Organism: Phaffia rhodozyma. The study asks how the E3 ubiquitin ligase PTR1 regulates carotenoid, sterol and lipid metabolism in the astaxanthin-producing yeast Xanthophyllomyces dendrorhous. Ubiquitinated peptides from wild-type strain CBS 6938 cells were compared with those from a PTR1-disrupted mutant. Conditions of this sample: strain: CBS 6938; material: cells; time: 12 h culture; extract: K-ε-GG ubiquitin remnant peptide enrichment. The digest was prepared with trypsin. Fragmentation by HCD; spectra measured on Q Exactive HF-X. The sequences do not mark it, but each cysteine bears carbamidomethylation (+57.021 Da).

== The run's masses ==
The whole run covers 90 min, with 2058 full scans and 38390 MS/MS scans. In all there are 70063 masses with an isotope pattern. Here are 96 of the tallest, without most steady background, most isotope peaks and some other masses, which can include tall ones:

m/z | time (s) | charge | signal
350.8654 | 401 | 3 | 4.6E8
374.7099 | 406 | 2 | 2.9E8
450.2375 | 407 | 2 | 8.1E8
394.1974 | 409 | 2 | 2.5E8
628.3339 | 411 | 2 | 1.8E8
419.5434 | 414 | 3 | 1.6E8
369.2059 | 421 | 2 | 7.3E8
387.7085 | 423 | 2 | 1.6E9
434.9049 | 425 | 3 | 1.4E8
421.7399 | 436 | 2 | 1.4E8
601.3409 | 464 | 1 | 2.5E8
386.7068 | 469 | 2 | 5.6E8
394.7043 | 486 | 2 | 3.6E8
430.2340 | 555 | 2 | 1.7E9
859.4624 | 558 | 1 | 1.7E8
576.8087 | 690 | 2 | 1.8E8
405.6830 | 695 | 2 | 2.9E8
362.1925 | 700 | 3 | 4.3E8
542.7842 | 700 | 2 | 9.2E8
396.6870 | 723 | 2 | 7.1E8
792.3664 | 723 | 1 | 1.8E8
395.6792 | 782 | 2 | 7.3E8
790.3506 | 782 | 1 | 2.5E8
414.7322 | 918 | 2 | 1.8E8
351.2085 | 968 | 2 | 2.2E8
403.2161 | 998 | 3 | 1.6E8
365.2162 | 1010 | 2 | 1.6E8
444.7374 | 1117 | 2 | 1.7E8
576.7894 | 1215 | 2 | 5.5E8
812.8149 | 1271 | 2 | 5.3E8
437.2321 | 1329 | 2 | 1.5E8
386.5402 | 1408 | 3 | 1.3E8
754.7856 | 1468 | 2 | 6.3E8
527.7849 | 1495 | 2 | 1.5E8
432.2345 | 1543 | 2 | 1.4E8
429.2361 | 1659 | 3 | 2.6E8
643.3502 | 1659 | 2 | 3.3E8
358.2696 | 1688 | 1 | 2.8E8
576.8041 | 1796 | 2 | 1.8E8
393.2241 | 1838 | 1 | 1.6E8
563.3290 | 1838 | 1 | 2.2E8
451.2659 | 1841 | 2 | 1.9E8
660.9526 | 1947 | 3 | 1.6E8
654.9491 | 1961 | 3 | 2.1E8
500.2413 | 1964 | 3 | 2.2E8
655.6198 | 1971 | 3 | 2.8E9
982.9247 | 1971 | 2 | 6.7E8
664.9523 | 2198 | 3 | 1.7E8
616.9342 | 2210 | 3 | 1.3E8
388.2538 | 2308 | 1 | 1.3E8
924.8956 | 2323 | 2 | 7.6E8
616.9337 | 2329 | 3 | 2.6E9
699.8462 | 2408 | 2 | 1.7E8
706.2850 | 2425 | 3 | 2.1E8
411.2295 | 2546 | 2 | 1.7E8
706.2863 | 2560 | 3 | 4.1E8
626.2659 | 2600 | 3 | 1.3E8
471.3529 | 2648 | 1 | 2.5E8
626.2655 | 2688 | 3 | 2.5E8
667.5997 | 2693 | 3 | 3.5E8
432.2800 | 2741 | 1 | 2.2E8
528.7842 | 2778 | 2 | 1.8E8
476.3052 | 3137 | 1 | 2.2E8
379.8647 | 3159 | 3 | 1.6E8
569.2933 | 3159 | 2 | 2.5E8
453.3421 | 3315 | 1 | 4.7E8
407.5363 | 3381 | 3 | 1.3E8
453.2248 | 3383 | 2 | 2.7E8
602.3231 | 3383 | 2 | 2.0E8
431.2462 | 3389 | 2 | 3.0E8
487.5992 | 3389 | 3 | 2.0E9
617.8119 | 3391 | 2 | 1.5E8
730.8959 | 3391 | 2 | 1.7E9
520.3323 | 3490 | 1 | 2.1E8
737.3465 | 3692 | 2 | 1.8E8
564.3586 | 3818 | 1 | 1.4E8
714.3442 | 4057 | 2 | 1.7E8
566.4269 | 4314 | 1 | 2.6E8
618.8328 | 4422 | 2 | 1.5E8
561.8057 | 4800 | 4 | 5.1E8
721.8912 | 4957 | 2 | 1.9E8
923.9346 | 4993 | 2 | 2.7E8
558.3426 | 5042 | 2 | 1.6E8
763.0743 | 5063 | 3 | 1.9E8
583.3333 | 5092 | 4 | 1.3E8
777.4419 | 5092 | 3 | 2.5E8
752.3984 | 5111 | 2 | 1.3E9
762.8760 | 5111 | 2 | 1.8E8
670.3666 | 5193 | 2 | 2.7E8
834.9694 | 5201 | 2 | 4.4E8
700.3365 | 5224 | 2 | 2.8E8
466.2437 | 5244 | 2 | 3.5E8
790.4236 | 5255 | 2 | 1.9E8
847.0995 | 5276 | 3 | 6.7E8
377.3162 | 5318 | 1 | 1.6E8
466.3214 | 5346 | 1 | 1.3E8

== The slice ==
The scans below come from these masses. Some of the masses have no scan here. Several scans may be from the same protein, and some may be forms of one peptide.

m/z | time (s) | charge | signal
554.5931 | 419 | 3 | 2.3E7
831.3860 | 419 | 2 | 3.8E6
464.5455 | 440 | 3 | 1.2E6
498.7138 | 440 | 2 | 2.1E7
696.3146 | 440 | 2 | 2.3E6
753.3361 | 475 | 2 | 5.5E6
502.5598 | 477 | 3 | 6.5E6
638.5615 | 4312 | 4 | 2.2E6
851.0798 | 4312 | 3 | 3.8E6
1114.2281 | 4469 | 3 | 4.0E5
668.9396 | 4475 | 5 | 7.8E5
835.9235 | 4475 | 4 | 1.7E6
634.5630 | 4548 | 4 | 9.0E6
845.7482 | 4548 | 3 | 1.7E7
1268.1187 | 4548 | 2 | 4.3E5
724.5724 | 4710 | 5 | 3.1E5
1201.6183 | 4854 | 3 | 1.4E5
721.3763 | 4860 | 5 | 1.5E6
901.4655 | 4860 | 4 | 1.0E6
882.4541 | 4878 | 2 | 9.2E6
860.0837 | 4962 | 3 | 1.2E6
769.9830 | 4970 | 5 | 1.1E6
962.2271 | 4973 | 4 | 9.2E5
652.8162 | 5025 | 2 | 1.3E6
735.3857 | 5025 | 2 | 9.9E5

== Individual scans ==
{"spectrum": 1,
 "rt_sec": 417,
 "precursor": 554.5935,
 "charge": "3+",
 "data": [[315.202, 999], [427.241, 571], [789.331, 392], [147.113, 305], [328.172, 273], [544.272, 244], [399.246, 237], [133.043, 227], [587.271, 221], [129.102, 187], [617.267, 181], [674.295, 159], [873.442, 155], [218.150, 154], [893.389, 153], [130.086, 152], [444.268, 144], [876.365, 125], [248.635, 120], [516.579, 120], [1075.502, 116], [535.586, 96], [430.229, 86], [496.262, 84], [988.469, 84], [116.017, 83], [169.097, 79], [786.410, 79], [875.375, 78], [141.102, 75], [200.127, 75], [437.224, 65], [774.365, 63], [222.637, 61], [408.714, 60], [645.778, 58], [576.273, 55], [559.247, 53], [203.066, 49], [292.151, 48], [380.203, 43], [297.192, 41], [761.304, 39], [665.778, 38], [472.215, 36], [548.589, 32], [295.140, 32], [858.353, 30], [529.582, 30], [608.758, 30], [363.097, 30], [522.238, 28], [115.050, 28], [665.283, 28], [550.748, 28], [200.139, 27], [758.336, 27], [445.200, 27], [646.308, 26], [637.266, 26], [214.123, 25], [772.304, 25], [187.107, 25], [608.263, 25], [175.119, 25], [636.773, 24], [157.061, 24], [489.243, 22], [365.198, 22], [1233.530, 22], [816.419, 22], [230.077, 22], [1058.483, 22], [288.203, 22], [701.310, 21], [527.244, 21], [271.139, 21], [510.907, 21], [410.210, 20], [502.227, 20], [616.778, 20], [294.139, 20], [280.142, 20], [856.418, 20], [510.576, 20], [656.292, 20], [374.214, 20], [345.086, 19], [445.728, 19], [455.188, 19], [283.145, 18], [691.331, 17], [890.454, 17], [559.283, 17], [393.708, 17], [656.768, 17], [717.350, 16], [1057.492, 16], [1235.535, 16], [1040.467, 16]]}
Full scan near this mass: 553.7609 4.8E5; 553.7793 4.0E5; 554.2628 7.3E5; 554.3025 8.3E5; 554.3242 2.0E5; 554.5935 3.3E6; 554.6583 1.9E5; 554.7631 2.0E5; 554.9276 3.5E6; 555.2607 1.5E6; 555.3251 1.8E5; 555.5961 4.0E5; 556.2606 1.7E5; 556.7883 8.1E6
Best candidate: RGNVCSDSK[GG]NDPAK (0.99)
From: Translation elongation factor 1a (A0A0F7SHI4, Phaffia rhodozyma)
Fragment assignments: 129.102 is y1-H2O, 130.086 is y1-NH3, 133.043 is immonium C(cam), 141.102 is int PA-CO, 147.113 is y1, 169.097 is int PA, 200.139 is y2-H2O, 203.066 is int SD, 214.123 is b4(2+), 218.150 is y2, 230.077 is int ND, 271.139 is int GNV, 294.139 is b5(2+), 297.192 is y3-H2O, 315.202 is y3, 328.172 is b3, 345.086 is int CSD-H2O, 363.097 is int CSD, 393.708 is y6(2+), 399.246 is a4, 410.210 is b4-NH3, 427.241 is b4, 430.229 is y4, 437.224 is y7(2+), 472.215 is int K[GG]ND, 527.244 is y5-NH3, 544.272 is y5, 548.589 is p-H2O(3+), 550.748 is b9-H2O(2+), 559.247 is int DSK[GG]N, 587.271 is b5, 608.263 is b10-NH3(2+), 616.778 is b10(2+), 656.292 is b6-H2O, 665.283 is b11-H2O(2+), 665.778 is b11-NH3(2+), 758.336 is b13(2+), 772.304 is b7-NH3, 786.410 is y6, 789.331 is b7, 856.418 is y7-NH3, 858.353 is b8-H2O, 873.442 is y7, 876.365 is b8, 988.469 is y8, 1057.492 is y9-H2O, 1058.483 is y9-NH3, 1075.502 is y9, 1235.535 is y10

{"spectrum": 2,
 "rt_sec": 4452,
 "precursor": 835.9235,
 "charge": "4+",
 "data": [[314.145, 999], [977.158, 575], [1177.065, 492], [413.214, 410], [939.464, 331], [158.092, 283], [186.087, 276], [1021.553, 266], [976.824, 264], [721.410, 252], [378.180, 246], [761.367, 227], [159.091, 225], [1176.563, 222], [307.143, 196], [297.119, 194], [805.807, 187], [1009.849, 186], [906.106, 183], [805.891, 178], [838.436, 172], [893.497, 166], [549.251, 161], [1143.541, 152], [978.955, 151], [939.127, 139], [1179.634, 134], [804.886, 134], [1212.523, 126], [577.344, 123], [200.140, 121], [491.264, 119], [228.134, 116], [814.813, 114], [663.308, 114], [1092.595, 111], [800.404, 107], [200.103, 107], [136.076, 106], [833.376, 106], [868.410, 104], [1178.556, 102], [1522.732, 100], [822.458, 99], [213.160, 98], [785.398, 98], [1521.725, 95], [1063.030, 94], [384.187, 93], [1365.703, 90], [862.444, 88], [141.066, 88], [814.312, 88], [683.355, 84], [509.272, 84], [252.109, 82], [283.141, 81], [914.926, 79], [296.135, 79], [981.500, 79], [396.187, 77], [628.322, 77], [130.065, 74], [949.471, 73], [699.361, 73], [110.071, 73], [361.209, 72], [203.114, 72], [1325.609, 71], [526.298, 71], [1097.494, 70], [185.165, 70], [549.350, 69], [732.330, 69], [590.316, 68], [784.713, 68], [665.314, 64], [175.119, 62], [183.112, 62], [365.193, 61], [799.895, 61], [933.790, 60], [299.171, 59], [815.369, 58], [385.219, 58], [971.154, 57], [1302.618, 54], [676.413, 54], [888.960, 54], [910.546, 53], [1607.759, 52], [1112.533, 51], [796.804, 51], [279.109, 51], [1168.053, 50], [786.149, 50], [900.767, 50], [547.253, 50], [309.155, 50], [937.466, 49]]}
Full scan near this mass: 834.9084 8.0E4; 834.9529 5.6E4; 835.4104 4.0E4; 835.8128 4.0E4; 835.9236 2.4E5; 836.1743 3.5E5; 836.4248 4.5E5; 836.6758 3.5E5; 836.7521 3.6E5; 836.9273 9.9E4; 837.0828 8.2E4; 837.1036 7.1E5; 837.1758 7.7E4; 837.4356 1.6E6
Best candidate: NAQVIVLNHPGQIGAGYSPVLDCHTAHIACK (0.99)
From: Translation elongation factor 1a (A0A0F7SHI4, Phaffia rhodozyma)
Fragment assignments: 110.071 is immonium H, 136.076 is immonium Y, 158.092 is a2, 185.165 is int VI-CO, 186.087 is b2, 200.103 is int AQ, 200.140 is int QV-CO, 213.160 is int VI, 228.134 is int QV, 252.109 is int NH, 283.141 is int PGQ, 296.135 is b3-H2O, 297.119 is b3-NH3, 299.171 is int AQV, 307.143 is y2, 314.145 is b3, 365.193 is int LNH, 378.180 is y3, 385.219 is a4, 396.187 is b4-NH3, 413.214 is b4, 491.264 is y4, 509.272 is b5-NH3, 526.298 is b5, 549.251 is y9(2+), 628.322 is y5, 663.308 is y11(2+), 699.361 is y6, 761.367 is y13(2+), 784.713 is y22(3+), 800.404 is y7, 804.886 is y14(2+), 868.410 is y24(3+), 906.106 is y25(3+), 914.926 is y16(2+), 937.466 is y8, 939.127 is y26(3+), 939.464 is y26(3+) M+1, 976.824 is y27(3+), 977.158 is y27(3+) M+1, 978.955 is y18(2+), 1009.849 is y28(3+), 1097.494 is y9, 1168.053 is y22-NH3(2+), 1176.563 is y22(2+), 1177.065 is y22(2+) M+1, 1212.523 is y10, 1325.609 is y11, 1521.725 is y13, 1522.732 is y13 M+1

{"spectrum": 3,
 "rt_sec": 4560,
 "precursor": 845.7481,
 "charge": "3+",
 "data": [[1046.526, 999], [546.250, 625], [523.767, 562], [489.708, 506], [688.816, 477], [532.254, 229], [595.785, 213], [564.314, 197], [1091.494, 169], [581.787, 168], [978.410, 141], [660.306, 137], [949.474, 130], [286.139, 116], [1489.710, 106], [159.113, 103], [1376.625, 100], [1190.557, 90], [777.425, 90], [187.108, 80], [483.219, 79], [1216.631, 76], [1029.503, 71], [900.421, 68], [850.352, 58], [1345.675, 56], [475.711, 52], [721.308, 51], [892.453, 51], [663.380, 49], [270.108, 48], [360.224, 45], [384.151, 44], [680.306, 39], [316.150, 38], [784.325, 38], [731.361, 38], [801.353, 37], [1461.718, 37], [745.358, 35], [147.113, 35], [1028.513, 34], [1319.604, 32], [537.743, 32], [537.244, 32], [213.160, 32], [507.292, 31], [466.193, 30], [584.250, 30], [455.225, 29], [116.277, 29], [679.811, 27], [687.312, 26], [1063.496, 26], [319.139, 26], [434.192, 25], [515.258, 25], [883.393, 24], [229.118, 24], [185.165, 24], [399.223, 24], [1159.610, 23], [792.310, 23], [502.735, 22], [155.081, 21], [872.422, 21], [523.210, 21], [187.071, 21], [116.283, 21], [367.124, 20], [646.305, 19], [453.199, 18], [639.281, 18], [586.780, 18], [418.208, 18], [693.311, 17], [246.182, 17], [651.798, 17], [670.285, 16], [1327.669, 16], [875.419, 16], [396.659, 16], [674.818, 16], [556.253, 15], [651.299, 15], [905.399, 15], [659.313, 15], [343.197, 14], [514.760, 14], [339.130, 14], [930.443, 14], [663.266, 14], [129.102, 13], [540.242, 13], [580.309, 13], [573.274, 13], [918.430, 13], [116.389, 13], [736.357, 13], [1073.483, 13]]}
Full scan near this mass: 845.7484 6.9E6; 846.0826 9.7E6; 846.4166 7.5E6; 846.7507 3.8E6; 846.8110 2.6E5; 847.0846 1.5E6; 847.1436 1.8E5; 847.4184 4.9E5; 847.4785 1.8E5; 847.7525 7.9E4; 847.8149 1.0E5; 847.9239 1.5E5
Best candidate: SVEMHHEQLVEGLPGDNVGFNVK (0.99)
From: Translation elongation factor 1a (A0A0F7SHI4, Phaffia rhodozyma)
Fragment assignments: 129.102 is y1-H2O, 147.113 is y1, 155.081 is int PG, 159.113 is a2, 185.165 is int LV-CO, 187.071 is int EG, 187.108 is b2, 213.160 is int LV, 229.118 is int VE, 246.182 is y2, 270.108 is int PGD, 286.139 is int VEG, 316.150 is b3, 319.139 is int GFN, 343.197 is y3-NH3, 360.224 is y3, 384.151 is int PGDN, 399.223 is int LVEG, 418.208 is int NVGF, 483.219 is int PGDNV, 489.708 is b8(2+), 507.292 is y4, 514.760 is y10-H2O(2+), 515.258 is y10-NH3(2+), 523.767 is y10(2+), 537.244 is b9-H2O(2+), 537.743 is b9-H2O(2+) M+1, 540.242 is int PGDNVG, 546.250 is b9(2+), 556.253 is a5, 564.314 is y5, 580.309 is y11(2+), 584.250 is b5, 586.780 is b10-H2O(2+), 595.785 is b10(2+), 651.299 is b11-H2O(2+), 651.798 is b11-NH3(2+), 660.306 is b11(2+), 663.380 is y6, 679.811 is b12-H2O(2+), 680.306 is b12-NH3(2+), 688.816 is b12(2+), 693.311 is a6, 721.308 is b6, 736.357 is b13-H2O(2+), 745.358 is b13(2+), 777.425 is y7, 850.352 is b7, 875.419 is y8-NH3, 892.453 is y8, 949.474 is y9, 978.410 is b8, 1028.513 is y10-H2O, 1029.503 is y10-NH3, 1046.526 is y10, 1063.496 is a9, 1073.483 is b9-H2O, 1091.494 is b9, 1159.610 is y11, 1190.557 is b10, 1216.631 is y12, 1319.604 is b11, 1327.669 is y13-H2O, 1345.675 is y13, 1376.625 is b12, 1461.718 is a13, 1489.710 is b13

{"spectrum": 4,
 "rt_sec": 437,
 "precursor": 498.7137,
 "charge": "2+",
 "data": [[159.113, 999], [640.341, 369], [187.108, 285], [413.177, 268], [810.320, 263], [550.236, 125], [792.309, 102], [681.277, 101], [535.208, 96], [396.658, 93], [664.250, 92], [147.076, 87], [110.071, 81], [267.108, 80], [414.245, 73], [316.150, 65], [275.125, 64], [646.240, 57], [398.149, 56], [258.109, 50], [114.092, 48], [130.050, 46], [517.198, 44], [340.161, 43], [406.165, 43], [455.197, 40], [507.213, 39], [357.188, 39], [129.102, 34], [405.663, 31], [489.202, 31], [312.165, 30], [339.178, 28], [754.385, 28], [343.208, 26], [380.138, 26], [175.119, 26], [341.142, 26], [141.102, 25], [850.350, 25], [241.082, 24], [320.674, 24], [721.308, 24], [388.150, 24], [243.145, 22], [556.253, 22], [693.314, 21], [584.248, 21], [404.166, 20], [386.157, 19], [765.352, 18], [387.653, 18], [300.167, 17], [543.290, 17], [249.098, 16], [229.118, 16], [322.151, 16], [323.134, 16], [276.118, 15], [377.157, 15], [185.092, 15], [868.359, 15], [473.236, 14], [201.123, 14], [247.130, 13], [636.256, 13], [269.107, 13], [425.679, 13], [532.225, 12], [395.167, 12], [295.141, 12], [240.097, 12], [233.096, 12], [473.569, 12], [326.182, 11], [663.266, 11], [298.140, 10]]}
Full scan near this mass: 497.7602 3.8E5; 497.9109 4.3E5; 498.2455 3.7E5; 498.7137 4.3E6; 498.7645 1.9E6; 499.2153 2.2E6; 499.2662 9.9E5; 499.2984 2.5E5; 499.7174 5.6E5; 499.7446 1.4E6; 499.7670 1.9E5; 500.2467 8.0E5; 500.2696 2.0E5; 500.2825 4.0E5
Against scan 3, the neutral mass is about 1538.81 Da lighter. Recurring here: that scan's b2, b3, b5, b6 and b7.
Best candidate: SVEMHHEQ (0.99)
From: Translation elongation factor 1a (A0A0F7SHI4, Phaffia rhodozyma)
Fragment assignments: 110.071 is immonium H, 130.050 is y1-NH3, 147.076 is y1, 159.113 is a2, 187.108 is b2, 201.123 is int VE-CO, 229.118 is int VE, 247.130 is int HH-CO, 258.109 is y2-H2O, 267.108 is y4-NH3(2+), 269.107 is int MH, 275.125 is int HH, 276.118 is y2, 298.140 is b3-H2O, 316.150 is b3, 341.142 is y5(2+), 380.138 is int EMH-H2O, 386.157 is int HHE-H2O, 395.167 is y3-H2O, 396.658 is y6-H2O(2+), 398.149 is int EMH, 404.166 is int HHE, 405.663 is y6(2+), 406.165 is int MHH, 413.177 is y3, 425.679 is b7(2+), 455.197 is y7(2+), 532.225 is y4-H2O, 535.208 is int EMHH, 550.236 is y4, 556.253 is a5, 584.248 is b5, 663.266 is y5-H2O, 664.250 is y5-NH3, 681.277 is y5, 693.314 is a6, 721.308 is b6, 792.309 is y6-H2O, 810.320 is y6, 850.350 is b7

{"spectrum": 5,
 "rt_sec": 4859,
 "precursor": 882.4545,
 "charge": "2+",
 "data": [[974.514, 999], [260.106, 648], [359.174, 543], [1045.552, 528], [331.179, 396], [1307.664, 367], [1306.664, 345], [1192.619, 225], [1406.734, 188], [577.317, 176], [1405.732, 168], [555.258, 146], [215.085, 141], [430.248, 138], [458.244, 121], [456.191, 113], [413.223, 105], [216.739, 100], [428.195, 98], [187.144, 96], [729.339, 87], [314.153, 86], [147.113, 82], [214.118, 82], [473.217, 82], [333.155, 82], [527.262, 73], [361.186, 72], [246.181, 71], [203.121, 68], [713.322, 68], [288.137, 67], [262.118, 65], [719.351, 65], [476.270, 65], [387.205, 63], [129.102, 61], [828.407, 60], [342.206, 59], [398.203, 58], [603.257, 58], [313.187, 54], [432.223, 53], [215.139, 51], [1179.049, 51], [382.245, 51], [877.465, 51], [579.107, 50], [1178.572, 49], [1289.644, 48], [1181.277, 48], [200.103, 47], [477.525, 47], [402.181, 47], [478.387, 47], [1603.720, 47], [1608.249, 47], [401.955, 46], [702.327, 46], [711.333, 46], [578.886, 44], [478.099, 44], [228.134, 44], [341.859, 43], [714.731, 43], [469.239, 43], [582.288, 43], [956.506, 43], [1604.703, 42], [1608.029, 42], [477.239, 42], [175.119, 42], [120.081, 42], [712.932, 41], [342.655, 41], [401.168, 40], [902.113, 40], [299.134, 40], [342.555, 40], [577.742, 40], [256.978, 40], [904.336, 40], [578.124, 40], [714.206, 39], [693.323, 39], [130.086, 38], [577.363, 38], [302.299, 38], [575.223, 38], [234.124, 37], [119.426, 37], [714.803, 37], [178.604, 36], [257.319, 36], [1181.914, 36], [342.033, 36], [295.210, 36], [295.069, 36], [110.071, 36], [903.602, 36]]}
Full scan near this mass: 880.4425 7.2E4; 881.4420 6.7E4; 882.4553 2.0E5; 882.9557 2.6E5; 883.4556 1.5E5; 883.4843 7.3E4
Best candidate: AGMVVNFAPSNVTTEVK (0.99)
From: Translation elongation factor 1a (A0A0F7SHI4, Phaffia rhodozyma)
Fragment assignments: 120.081 is immonium F, 129.102 is y1-H2O, 130.086 is y1-NH3, 147.113 is y1, 214.118 is int VN, 234.124 is int NF-CO, 246.181 is y2, 260.106 is b3, 262.118 is int NF, 288.137 is int GMV, 299.134 is int PSN, 313.187 is int VVN, 331.179 is a4, 333.155 is int NFA, 359.174 is b4, 361.186 is int VNF, 387.205 is int GMVV, 398.203 is int PSNV, 430.248 is a5, 432.223 is int VNFA, 458.244 is b5, 476.270 is y4, 555.258 is b6-NH3, 577.317 is y5, 702.327 is b7-NH3, 719.351 is b7, 877.465 is y8, 956.506 is y9-H2O, 974.514 is y9, 1045.552 is y10, 1192.619 is y11, 1289.644 is y12-NH3, 1306.664 is y12, 1307.664 is y12 M+1, 1405.732 is y13, 1406.734 is y13 M+1

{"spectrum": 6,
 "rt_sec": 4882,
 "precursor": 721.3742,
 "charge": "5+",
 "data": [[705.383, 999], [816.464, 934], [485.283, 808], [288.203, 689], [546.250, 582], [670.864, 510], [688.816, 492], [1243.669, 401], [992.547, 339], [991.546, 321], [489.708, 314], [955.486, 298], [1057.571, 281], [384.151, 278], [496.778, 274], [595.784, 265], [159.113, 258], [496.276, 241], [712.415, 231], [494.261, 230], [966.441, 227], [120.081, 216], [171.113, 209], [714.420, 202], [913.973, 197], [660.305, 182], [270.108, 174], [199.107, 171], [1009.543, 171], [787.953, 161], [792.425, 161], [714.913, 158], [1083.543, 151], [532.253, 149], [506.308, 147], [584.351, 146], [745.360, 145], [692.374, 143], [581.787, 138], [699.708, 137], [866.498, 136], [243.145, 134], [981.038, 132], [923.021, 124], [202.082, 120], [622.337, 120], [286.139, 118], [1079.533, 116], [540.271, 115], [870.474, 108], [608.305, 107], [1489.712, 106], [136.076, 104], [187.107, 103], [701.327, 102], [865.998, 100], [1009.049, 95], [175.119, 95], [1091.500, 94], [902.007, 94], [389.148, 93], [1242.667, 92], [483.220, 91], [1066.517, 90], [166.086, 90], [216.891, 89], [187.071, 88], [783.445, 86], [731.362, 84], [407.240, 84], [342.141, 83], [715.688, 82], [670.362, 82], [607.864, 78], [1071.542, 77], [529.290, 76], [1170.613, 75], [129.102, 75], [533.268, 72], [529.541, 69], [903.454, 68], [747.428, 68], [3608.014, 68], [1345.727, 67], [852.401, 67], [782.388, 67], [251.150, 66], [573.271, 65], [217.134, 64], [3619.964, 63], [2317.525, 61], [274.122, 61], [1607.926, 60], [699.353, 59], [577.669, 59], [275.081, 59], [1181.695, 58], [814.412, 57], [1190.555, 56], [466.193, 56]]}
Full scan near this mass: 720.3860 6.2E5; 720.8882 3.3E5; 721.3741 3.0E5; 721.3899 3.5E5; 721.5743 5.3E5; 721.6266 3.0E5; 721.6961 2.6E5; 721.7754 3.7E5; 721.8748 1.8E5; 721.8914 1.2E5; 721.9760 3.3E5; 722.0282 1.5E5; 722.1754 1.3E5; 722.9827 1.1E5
Relative to scan 3, this peptide measures about 1067.61 Da heavier. Recurring here: scan 3's b9, b9(2+), b10, b10(2+), b11(2+), b12(2+), b13 and b13(2+). Moved by the same mass, divided by the ion's charge: scan 3's y10(2+) to 1057.571 (y19(2+) here).
Best candidate: SVEMHHEQLVEGLPGDNVGFNVKNVSVKDIRR (0.90)
From: Translation elongation factor 1a (A0A0F7SHI4, Phaffia rhodozyma)
Fragment assignments: 120.081 is immonium F, 159.113 is a2, 175.119 is y1, 187.107 is b2, 270.108 is int PGD, 286.139 is int VEG, 384.151 is int PGDN, 483.220 is int PGDNV, 489.708 is b8(2+), 546.250 is b9(2+), 577.669 is y15(3+), 595.784 is b10(2+), 607.864 is y10(2+), 660.305 is b11(2+), 688.816 is b12(2+), 705.383 is y19(3+), 714.420 is y12(2+), 745.360 is b13(2+), 787.953 is y13(2+), 816.464 is y14(2+), 865.998 is y15(2+), 866.498 is y15(2+) M+1, 923.021 is y16(2+), 1009.049 is y18(2+), 1009.543 is y18(2+) M+1, 1057.571 is y19(2+), 1091.500 is b9, 1190.555 is b10, 1489.712 is b13
Probable second peptide in the scan: HLGVVGECNIQYALNPYSK/3 at m/z 721.36, with 251.150 is b2, 407.240 is b4, 494.261 is y4, 506.308 is b5, 608.305 is y5, 692.374 is b7, 792.425 is y7, 852.401 is b8, 955.486 is y8, 966.441 is b9, 1079.533 is b10, 1083.543 is y9

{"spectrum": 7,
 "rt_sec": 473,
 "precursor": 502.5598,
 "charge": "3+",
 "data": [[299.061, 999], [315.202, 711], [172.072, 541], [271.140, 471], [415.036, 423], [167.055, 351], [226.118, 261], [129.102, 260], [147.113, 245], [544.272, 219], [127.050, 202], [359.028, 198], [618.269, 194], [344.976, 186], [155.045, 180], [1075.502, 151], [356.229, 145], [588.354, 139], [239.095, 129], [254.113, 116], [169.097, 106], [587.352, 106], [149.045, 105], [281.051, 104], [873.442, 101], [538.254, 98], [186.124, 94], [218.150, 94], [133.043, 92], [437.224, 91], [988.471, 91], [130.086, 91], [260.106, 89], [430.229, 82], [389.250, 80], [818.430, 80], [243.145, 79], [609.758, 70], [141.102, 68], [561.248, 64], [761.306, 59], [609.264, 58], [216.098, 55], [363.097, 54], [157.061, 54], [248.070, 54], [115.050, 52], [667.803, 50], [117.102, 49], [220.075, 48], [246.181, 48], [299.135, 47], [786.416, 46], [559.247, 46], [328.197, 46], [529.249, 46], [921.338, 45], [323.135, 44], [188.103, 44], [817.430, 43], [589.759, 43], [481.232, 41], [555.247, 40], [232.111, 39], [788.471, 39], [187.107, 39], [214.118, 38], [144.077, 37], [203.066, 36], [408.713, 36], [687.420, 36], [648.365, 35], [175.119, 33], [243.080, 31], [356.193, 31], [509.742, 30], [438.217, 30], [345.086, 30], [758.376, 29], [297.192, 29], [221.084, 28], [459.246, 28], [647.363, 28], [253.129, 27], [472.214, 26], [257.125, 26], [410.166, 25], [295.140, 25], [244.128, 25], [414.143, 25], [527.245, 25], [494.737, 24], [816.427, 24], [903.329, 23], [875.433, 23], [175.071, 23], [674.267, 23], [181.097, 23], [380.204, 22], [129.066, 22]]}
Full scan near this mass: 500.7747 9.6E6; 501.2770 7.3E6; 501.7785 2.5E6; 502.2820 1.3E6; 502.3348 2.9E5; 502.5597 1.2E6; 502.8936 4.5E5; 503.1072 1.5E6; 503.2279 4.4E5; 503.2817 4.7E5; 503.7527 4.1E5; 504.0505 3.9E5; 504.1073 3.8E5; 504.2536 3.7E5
Compared with scan 1, this peptide measures about 156.10 Da lighter. Recurring here: that scan's y3, y4, y5, y6, y7, y7(2+), y8 and y9. Shifted by that mass: scan 1's b3 to 172.072 (b2 here), b4 to 271.140 (b3 here).
Best candidate: GNVCSDSK[GG]NDPAK (0.99)
From: Translation elongation factor 1a (A0A0F7SHI4, Phaffia rhodozyma)
Fragment assignments: 129.102 is y1-H2O, 130.086 is y1-NH3, 133.043 is immonium C(cam), 144.077 is a2, 147.113 is y1, 155.045 is b2-NH3, 172.072 is b2, 218.150 is y2, 243.145 is a3, 253.129 is b3-H2O, 254.113 is b3-NH3, 271.140 is b3, 297.192 is y3-H2O, 315.202 is y3, 345.086 is int CSD-H2O, 363.097 is int CSD, 414.143 is b4-NH3, 430.229 is y4, 437.224 is y7(2+), 472.214 is int K[GG]ND, 494.737 is y8(2+), 527.245 is y5-NH3, 529.249 is y9-H2O(2+), 538.254 is y9(2+), 544.272 is y5, 559.247 is int DSK[GG]N, 609.264 is y10-H2O(2+), 609.758 is y10-NH3(2+), 618.269 is y10(2+), 667.803 is y11(2+), 786.416 is y6, 873.442 is y7, 988.471 is y8, 1075.502 is y9

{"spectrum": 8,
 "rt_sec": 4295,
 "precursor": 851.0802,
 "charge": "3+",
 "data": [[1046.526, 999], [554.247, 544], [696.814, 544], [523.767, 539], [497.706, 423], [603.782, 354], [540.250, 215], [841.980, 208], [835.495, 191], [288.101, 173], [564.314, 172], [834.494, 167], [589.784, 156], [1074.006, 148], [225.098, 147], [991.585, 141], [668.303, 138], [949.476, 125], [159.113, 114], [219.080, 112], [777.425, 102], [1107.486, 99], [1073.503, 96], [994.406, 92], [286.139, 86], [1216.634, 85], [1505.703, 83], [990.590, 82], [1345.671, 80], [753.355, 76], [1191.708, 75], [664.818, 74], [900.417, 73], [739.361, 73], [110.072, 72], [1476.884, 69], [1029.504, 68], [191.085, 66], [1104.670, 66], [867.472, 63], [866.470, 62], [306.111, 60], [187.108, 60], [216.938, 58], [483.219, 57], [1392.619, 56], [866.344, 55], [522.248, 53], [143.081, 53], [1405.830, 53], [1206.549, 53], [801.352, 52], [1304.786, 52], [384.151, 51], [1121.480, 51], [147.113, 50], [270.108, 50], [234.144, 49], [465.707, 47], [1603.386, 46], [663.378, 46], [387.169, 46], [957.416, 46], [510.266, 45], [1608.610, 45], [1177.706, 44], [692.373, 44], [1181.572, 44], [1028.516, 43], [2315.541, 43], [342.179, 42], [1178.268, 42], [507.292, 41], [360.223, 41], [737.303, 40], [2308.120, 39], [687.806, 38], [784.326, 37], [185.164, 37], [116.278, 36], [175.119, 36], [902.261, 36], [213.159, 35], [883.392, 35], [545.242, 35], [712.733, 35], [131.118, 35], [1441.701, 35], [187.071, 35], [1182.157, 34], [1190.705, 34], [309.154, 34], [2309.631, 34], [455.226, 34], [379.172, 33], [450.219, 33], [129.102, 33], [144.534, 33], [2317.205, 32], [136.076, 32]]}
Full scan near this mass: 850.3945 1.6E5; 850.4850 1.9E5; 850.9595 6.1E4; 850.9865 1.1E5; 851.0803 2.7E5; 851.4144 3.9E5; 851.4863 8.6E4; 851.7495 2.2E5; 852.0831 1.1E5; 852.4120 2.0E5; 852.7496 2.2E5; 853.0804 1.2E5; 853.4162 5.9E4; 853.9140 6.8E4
Against scan 3, this peptide measures about 16.00 Da heavier. Recurring here: scan 3's y5, y6, y7, y9, y10, y10(2+), y12 and y13. Moved by the same mass, divided by the ion's charge: scan 3's b6 to 737.303, b7 to 866.344, b8 to 994.406, b8(2+) to 497.706, b9 to 1107.486.
Best candidate: SVEM[Oxidation]HHEQLVEGLPGDNVGFNVK (0.99)
From: Translation elongation factor 1a (A0A0F7SHI4, Phaffia rhodozyma)
Fragment assignments: 110.072 is immonium H, 129.102 is y1-H2O, 147.113 is y1, 159.113 is a2, 185.164 is int LV-CO, 187.071 is int EG, 187.108 is b2, 213.159 is int LV, 270.108 is int PGD, 286.139 is int VEG, 360.223 is y3, 384.151 is int PGDN, 483.219 is int PGDNV, 497.706 is b8(2+), 507.292 is y4, 523.767 is y10(2+), 545.242 is b9-H2O(2+), 554.247 is b9(2+), 564.314 is y5, 603.782 is b10(2+), 663.378 is y6, 668.303 is b11(2+), 687.806 is b12-H2O(2+), 696.814 is b12(2+), 737.303 is b6, 753.355 is b13(2+), 777.425 is y7, 866.344 is b7, 949.476 is y9, 994.406 is b8, 1028.516 is y10-H2O, 1029.504 is y10-NH3, 1046.526 is y10, 1107.486 is b9, 1206.549 is b10, 1216.634 is y12, 1345.671 is y13, 1392.619 is b12, 1441.701 is b13-CH4SO, 1505.703 is b13

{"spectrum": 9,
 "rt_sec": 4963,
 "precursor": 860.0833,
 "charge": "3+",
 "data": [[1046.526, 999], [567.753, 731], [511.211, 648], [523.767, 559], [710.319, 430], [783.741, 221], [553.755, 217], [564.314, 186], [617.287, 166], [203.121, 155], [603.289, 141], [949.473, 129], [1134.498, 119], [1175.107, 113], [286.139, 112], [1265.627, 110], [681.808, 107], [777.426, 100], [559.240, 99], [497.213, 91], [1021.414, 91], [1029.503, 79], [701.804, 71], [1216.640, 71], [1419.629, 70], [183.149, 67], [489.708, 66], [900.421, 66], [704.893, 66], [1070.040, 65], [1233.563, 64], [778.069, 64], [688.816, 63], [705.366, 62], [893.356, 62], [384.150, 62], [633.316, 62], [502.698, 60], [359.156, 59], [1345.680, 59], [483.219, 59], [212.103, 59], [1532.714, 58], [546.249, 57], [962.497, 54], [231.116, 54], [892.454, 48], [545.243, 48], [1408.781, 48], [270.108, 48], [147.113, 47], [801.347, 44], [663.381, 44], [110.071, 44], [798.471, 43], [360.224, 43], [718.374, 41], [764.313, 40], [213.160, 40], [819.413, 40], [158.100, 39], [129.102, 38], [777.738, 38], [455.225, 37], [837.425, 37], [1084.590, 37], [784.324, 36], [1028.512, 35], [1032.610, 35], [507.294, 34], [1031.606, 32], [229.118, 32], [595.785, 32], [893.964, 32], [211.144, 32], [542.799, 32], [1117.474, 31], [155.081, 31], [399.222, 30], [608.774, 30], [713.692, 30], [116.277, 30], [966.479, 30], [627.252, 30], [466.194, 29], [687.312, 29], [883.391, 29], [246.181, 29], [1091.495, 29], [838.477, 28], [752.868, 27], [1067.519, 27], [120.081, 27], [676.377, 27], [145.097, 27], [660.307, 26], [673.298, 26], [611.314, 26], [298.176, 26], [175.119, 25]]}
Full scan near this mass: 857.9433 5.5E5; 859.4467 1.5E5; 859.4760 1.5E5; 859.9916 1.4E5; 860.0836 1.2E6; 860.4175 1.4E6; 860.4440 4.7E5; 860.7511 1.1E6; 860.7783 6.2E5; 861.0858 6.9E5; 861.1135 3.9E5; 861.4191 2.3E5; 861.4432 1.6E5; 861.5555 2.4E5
Against scan 3, the neutral mass is about 43.01 Da heavier. Recurring here: scan 3's y6, y7, y8, y9, y10, y10(2+), y12 and y13. Shifted by that mass: that scan's b3 to 359.156, b5 to 627.252, b6 to 764.313, b7 to 893.356, b8 to 1021.414.
Best candidate: [Carbamyl]-SVEMHHEQLVEGLPGDNVGFNVK (0.90)
From: Translation elongation factor 1a (A0A0F7SHI4, Phaffia rhodozyma)
Fragment assignments: 110.071 is immonium H, 120.081 is immonium F, 129.102 is y1-H2O, 147.113 is y1, 155.081 is int PG, 183.149 is int LP-CO, 211.144 is int LP, 212.103 is b2-H2O, 213.160 is int LV, 229.118 is int VE, 246.181 is y2, 270.108 is int PGD, 286.139 is int VEG, 359.156 is b3, 360.224 is y3, 384.150 is int PGDN, 399.222 is int LVEG, 483.219 is int PGDNV, 502.698 is b8-NH3(2+), 507.294 is y4, 511.211 is b8(2+), 523.767 is y10(2+), 559.240 is b9-NH3(2+), 564.314 is y5, 567.753 is b9(2+), 608.774 is b10-NH3(2+), 617.287 is b10(2+), 627.252 is b5, 663.381 is y6, 673.298 is b11-NH3(2+), 681.808 is b11(2+), 701.804 is b12-NH3(2+), 710.319 is b12(2+), 764.313 is b6, 777.426 is y7, 892.454 is y8, 893.356 is b7, 949.473 is y9, 1021.414 is b8, 1028.512 is y10-H2O, 1029.503 is y10-NH3, 1046.526 is y10, 1117.474 is b9-NH3, 1134.498 is b9, 1216.640 is y12, 1233.563 is b10, 1345.680 is y13, 1419.629 is b12, 1532.714 is b13

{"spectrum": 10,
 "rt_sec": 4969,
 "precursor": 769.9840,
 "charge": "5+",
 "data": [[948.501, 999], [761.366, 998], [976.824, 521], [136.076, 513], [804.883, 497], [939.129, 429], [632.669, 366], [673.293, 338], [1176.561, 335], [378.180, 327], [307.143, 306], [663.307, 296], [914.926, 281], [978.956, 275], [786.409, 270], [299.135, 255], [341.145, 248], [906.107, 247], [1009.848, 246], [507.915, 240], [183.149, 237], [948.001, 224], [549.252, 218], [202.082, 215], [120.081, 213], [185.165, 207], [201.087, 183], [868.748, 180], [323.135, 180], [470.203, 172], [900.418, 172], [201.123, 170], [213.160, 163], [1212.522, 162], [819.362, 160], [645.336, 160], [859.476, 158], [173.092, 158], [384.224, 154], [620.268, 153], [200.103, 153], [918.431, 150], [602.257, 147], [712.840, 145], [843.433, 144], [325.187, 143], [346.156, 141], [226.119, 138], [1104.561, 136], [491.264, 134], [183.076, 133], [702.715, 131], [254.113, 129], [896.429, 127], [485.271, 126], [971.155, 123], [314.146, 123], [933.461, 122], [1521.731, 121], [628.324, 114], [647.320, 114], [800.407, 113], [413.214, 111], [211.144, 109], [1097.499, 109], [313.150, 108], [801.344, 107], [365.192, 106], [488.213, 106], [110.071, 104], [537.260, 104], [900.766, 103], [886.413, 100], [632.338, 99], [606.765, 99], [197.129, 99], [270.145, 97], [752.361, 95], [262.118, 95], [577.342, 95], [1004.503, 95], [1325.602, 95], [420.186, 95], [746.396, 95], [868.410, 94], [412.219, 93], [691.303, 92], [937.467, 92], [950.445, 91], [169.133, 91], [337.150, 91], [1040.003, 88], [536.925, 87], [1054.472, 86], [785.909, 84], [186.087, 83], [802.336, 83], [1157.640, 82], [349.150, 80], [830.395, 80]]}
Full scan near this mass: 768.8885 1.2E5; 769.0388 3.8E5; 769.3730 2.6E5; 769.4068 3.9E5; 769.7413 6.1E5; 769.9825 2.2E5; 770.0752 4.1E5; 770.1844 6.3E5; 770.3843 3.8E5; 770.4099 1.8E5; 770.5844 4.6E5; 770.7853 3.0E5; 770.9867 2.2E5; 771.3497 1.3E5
Against scan 2, this peptide measures about 505.22 Da heavier. Recurring here: that scan's y16(2+), y18(2+), y22(2+), y24(3+), y25(3+), y26(3+), y27(3+) and y28(3+). Shifted by that mass: scan 2's b2 to 691.303 (b7 here), b3 to 819.362 (b8 here), b4 to 918.431 (b9 here).
Best candidate: EAASFNAQVIVLNHPGQIGAGYSPVLDCHTAHIACK (0.99)
From: Translation elongation factor 1a (A0A0F7SHI4, Phaffia rhodozyma)
Fragment assignments: 110.071 is immonium H, 120.081 is immonium F, 136.076 is immonium Y, 169.133 is int PV-CO, 173.092 is a2, 183.076 is b2-H2O, 185.165 is int VI-CO, 186.087 is int NA, 197.129 is int PV, 200.103 is int AQ, 201.087 is b2, 213.160 is int VI, 254.113 is b3-H2O, 262.118 is int FN, 307.143 is y2, 314.146 is int NAQ, 341.145 is b4-H2O, 349.150 is int SFN, 365.192 is int LNH, 378.180 is y3, 413.214 is int NAQV, 420.186 is int ASFN, 488.213 is b5-H2O, 491.264 is y4, 507.915 is y13(3+), 536.925 is y14(3+), 537.260 is y14(3+) M+1, 549.252 is y9(2+), 602.257 is b6-H2O, 606.765 is y10(2+), 620.268 is b6, 628.324 is y5, 663.307 is y11(2+), 673.293 is b7-H2O, 691.303 is b7, 712.840 is y12(2+), 752.361 is y21(3+), 761.366 is y13(2+), 800.407 is y7, 801.344 is b8-H2O, 802.336 is b8-NH3, 804.883 is y14(2+), 819.362 is b8, 830.395 is y23(3+), 868.410 is y24(3+), 868.748 is y24(3+) M+1, 886.413 is y15(2+), 900.418 is b9-H2O, 906.107 is y25(3+), 914.926 is y16(2+), 918.431 is b9, 937.467 is y8, 939.129 is y26(3+), 950.445 is y17(2+), 976.824 is y27(3+), 978.956 is y18(2+), 1009.848 is y28(3+), 1097.499 is y9, 1176.561 is y22(2+), 1212.522 is y10, 1325.602 is y11, 1521.731 is y13
Probable second peptide in the scan: SNPLPINPLQQPPAGHPPFER/3 at m/z 769.41, with 202.082 is b2, 299.135 is b3, 412.219 is b4, 645.336 is y5, 1104.561 is y10

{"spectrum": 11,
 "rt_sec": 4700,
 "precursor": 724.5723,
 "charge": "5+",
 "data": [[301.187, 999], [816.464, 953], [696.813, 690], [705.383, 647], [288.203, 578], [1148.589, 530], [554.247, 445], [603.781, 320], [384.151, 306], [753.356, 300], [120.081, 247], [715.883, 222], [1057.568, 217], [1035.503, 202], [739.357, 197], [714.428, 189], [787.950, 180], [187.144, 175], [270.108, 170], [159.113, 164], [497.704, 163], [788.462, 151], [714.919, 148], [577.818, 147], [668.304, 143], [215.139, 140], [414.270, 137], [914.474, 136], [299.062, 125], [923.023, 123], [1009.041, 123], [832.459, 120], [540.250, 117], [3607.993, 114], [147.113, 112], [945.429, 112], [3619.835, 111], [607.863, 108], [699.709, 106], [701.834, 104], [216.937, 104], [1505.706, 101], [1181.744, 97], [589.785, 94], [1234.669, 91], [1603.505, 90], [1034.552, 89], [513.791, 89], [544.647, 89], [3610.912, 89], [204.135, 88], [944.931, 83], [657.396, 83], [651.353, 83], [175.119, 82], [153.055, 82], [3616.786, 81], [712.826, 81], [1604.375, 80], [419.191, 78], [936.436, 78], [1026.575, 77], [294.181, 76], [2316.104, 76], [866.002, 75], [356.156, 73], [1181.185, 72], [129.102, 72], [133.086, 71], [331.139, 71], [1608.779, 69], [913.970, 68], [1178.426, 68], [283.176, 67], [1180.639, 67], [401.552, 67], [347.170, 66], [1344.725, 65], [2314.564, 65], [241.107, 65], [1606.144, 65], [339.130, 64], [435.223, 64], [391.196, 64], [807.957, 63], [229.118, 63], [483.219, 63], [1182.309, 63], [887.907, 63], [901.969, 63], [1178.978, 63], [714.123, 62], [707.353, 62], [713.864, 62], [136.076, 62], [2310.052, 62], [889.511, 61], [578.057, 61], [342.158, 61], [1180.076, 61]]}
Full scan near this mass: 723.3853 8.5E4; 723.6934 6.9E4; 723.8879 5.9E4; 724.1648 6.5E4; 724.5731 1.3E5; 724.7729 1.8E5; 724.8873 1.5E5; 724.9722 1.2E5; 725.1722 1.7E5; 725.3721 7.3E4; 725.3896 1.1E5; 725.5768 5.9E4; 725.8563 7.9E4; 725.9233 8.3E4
Against scan 6, this peptide measures about 15.99 Da heavier. The peaks in common include that scan's y12(2+), y13(2+), y14(2+), y15(2+), y16(2+), y18(2+), y19(2+) and y19(3+). Shifted by that mass, divided by the ion's charge: scan 6's b8(2+) to 497.704, b9(2+) to 554.247, b10(2+) to 603.781, b11(2+) to 668.304, b12(2+) to 696.813.
Best candidate: SVEM[Oxidation]HHEQLVEGLPGDNVGFNVKNVSVKDIRR (0.90)
From: Translation elongation factor 1a (A0A0F7SHI4, Phaffia rhodozyma)
Fragment assignments: 120.081 is immonium F, 159.113 is a2, 175.119 is y1, 270.108 is int PGD, 384.151 is int PGDN, 414.270 is int VSVK, 483.219 is int PGDNV, 497.704 is b8(2+), 544.647 is y14(3+), 554.247 is b9(2+), 603.781 is b10(2+), 607.863 is y10(2+), 657.396 is y11(2+), 668.304 is b11(2+), 696.813 is b12(2+), 705.383 is y19(3+), 714.428 is y12(2+), 753.356 is b13(2+), 787.950 is y13(2+), 807.957 is y14-NH3(2+), 816.464 is y14(2+), 866.002 is y15(2+), 887.907 is b16(2+), 923.023 is y16(2+), 944.931 is b17(2+), 945.429 is b17(2+) M+1, 1009.041 is y18(2+), 1057.568 is y19(2+), 1505.706 is b13

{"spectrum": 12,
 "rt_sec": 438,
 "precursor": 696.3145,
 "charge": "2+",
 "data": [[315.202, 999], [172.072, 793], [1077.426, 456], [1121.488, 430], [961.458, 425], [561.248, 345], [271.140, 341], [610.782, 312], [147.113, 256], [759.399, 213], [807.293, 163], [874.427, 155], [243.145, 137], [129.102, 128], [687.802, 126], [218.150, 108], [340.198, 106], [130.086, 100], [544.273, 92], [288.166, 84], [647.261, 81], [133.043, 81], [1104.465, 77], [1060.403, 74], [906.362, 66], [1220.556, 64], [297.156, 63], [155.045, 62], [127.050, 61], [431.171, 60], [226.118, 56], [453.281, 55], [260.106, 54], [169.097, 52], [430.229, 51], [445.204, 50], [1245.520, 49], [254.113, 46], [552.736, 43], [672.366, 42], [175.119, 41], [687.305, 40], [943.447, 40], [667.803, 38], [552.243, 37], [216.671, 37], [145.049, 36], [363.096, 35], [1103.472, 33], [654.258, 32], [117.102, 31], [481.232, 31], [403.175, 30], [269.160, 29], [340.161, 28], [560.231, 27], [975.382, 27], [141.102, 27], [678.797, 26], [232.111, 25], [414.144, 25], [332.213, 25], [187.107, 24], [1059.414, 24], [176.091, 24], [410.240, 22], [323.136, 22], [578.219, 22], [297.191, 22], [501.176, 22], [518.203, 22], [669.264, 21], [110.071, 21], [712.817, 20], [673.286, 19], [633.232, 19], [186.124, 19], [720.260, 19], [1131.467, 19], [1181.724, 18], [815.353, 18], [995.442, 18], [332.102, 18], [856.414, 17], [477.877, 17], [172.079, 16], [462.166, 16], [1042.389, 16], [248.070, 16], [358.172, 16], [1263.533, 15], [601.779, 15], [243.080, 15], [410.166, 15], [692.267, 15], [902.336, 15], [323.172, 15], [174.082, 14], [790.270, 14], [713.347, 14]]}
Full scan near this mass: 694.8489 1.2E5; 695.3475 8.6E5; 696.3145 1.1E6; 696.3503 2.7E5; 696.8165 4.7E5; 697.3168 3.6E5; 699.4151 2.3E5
Compared with scan 7, the neutral mass is about 114.04 Da lighter. Shared peaks include that scan's b2, b3, y1, y2, y3, y4 and y5. Shifted by that mass, divided by the ion's charge: scan 7's y6 to 672.366, y7 to 759.399, y8 to 874.427, y9 to 961.458, y9(2+) to 481.232.
Best candidate: GNVCSDSKNDPAK (0.99)
From: Translation elongation factor 1a (A0A0F7SHI4, Phaffia rhodozyma)
Fragment assignments: 129.102 is y1-H2O, 130.086 is y1-NH3, 133.043 is immonium C(cam), 141.102 is int PA-CO, 147.113 is y1, 155.045 is b2-NH3, 169.097 is int PA, 172.072 is b2, 218.150 is y2, 232.111 is int VC-CO, 243.145 is a3, 248.070 is int CS, 254.113 is b3-NH3, 260.106 is int VC, 271.140 is b3, 297.191 is y3-H2O, 315.202 is y3, 358.172 is int KND, 363.096 is int CSD, 403.175 is a4, 414.144 is b4-NH3, 430.229 is y4, 431.171 is b4, 445.204 is int DSKN, 462.166 is int VCSD, 481.232 is y9(2+), 501.176 is b5-NH3, 518.203 is b5, 544.273 is y5, 552.243 is y10-H2O(2+), 552.736 is y10-NH3(2+), 561.248 is y10(2+), 601.779 is y11-H2O(2+), 610.782 is y11(2+), 633.232 is b6, 667.803 is y12(2+), 672.366 is y6, 687.305 is p-H2O(2+), 687.802 is p-NH3(2+), 692.267 is a7, 720.260 is b7, 759.399 is y7, 856.414 is y8-H2O, 874.427 is y8, 943.447 is y9-H2O, 961.458 is y9, 1059.414 is b10-H2O, 1060.403 is b10-NH3, 1077.426 is b10, 1103.472 is y10-H2O, 1104.465 is y10-NH3, 1121.488 is y10, 1220.556 is y11, 1245.520 is b12

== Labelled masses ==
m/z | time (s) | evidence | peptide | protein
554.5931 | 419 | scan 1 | RGNVCSDSK[GG]NDPAK | Translation elongation factor 1a (A0A0F7SHI4)
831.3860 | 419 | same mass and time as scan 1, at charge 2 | RGNVCSDSK[GG]NDPAK | Translation elongation factor 1a (A0A0F7SHI4)
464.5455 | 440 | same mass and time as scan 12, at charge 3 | GNVCSDSKNDPAK | Translation elongation factor 1a (A0A0F7SHI4)
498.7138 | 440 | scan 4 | SVEMHHEQ | Translation elongation factor 1a (A0A0F7SHI4)
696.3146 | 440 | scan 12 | GNVCSDSKNDPAK | Translation elongation factor 1a (A0A0F7SHI4)
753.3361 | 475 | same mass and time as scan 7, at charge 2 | GNVCSDSK[GG]NDPAK | Translation elongation factor 1a (A0A0F7SHI4)
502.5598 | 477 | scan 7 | GNVCSDSK[GG]NDPAK | Translation elongation factor 1a (A0A0F7SHI4)
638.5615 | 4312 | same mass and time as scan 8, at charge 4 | SVEM[Oxidation]HHEQLVEGLPGDNVGFNVK | Translation elongation factor 1a (A0A0F7SHI4)
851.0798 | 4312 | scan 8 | SVEM[Oxidation]HHEQLVEGLPGDNVGFNVK | Translation elongation factor 1a (A0A0F7SHI4)
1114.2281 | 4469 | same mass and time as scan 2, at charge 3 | NAQVIVLNHPGQIGAGYSPVLDCHTAHIACK | Translation elongation factor 1a (A0A0F7SHI4)
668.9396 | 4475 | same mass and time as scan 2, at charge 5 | NAQVIVLNHPGQIGAGYSPVLDCHTAHIACK | Translation elongation factor 1a (A0A0F7SHI4)
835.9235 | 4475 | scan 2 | NAQVIVLNHPGQIGAGYSPVLDCHTAHIACK | Translation elongation factor 1a (A0A0F7SHI4)
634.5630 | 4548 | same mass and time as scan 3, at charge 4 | SVEMHHEQLVEGLPGDNVGFNVK | Translation elongation factor 1a (A0A0F7SHI4)
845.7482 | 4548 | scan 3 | SVEMHHEQLVEGLPGDNVGFNVK | Translation elongation factor 1a (A0A0F7SHI4)
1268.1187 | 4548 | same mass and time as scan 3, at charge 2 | SVEMHHEQLVEGLPGDNVGFNVK | Translation elongation factor 1a (A0A0F7SHI4)
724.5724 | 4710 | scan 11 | SVEM[Oxidation]HHEQLVEGLPGDNVGFNVKNVSVKDIRR | Translation elongation factor 1a (A0A0F7SHI4)
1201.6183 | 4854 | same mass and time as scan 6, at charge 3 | SVEMHHEQLVEGLPGDNVGFNVKNVSVKDIRR | Translation elongation factor 1a (A0A0F7SHI4)
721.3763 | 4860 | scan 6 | SVEMHHEQLVEGLPGDNVGFNVKNVSVKDIRR | Translation elongation factor 1a (A0A0F7SHI4)
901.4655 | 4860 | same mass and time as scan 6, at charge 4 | SVEMHHEQLVEGLPGDNVGFNVKNVSVKDIRR | Translation elongation factor 1a (A0A0F7SHI4)
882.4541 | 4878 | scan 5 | AGMVVNFAPSNVTTEVK | Translation elongation factor 1a (A0A0F7SHI4)
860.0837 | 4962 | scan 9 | [Carbamyl]-SVEMHHEQLVEGLPGDNVGFNVK | Translation elongation factor 1a (A0A0F7SHI4)
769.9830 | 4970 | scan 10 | EAASFNAQVIVLNHPGQIGAGYSPVLDCHTAHIACK | Translation elongation factor 1a (A0A0F7SHI4)
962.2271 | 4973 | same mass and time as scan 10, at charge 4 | EAASFNAQVIVLNHPGQIGAGYSPVLDCHTAHIACK | Translation elongation factor 1a (A0A0F7SHI4)
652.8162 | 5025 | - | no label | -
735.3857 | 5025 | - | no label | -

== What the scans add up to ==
- Scans 1, 2, 3, 4, 5, 6, 7, 8, 9, 10, 11 and 12: 8 peptides of Translation elongation factor 1a (A0A0F7SHI4, Phaffia rhodozyma). These scans cover residues 329-426 of its 517 residues.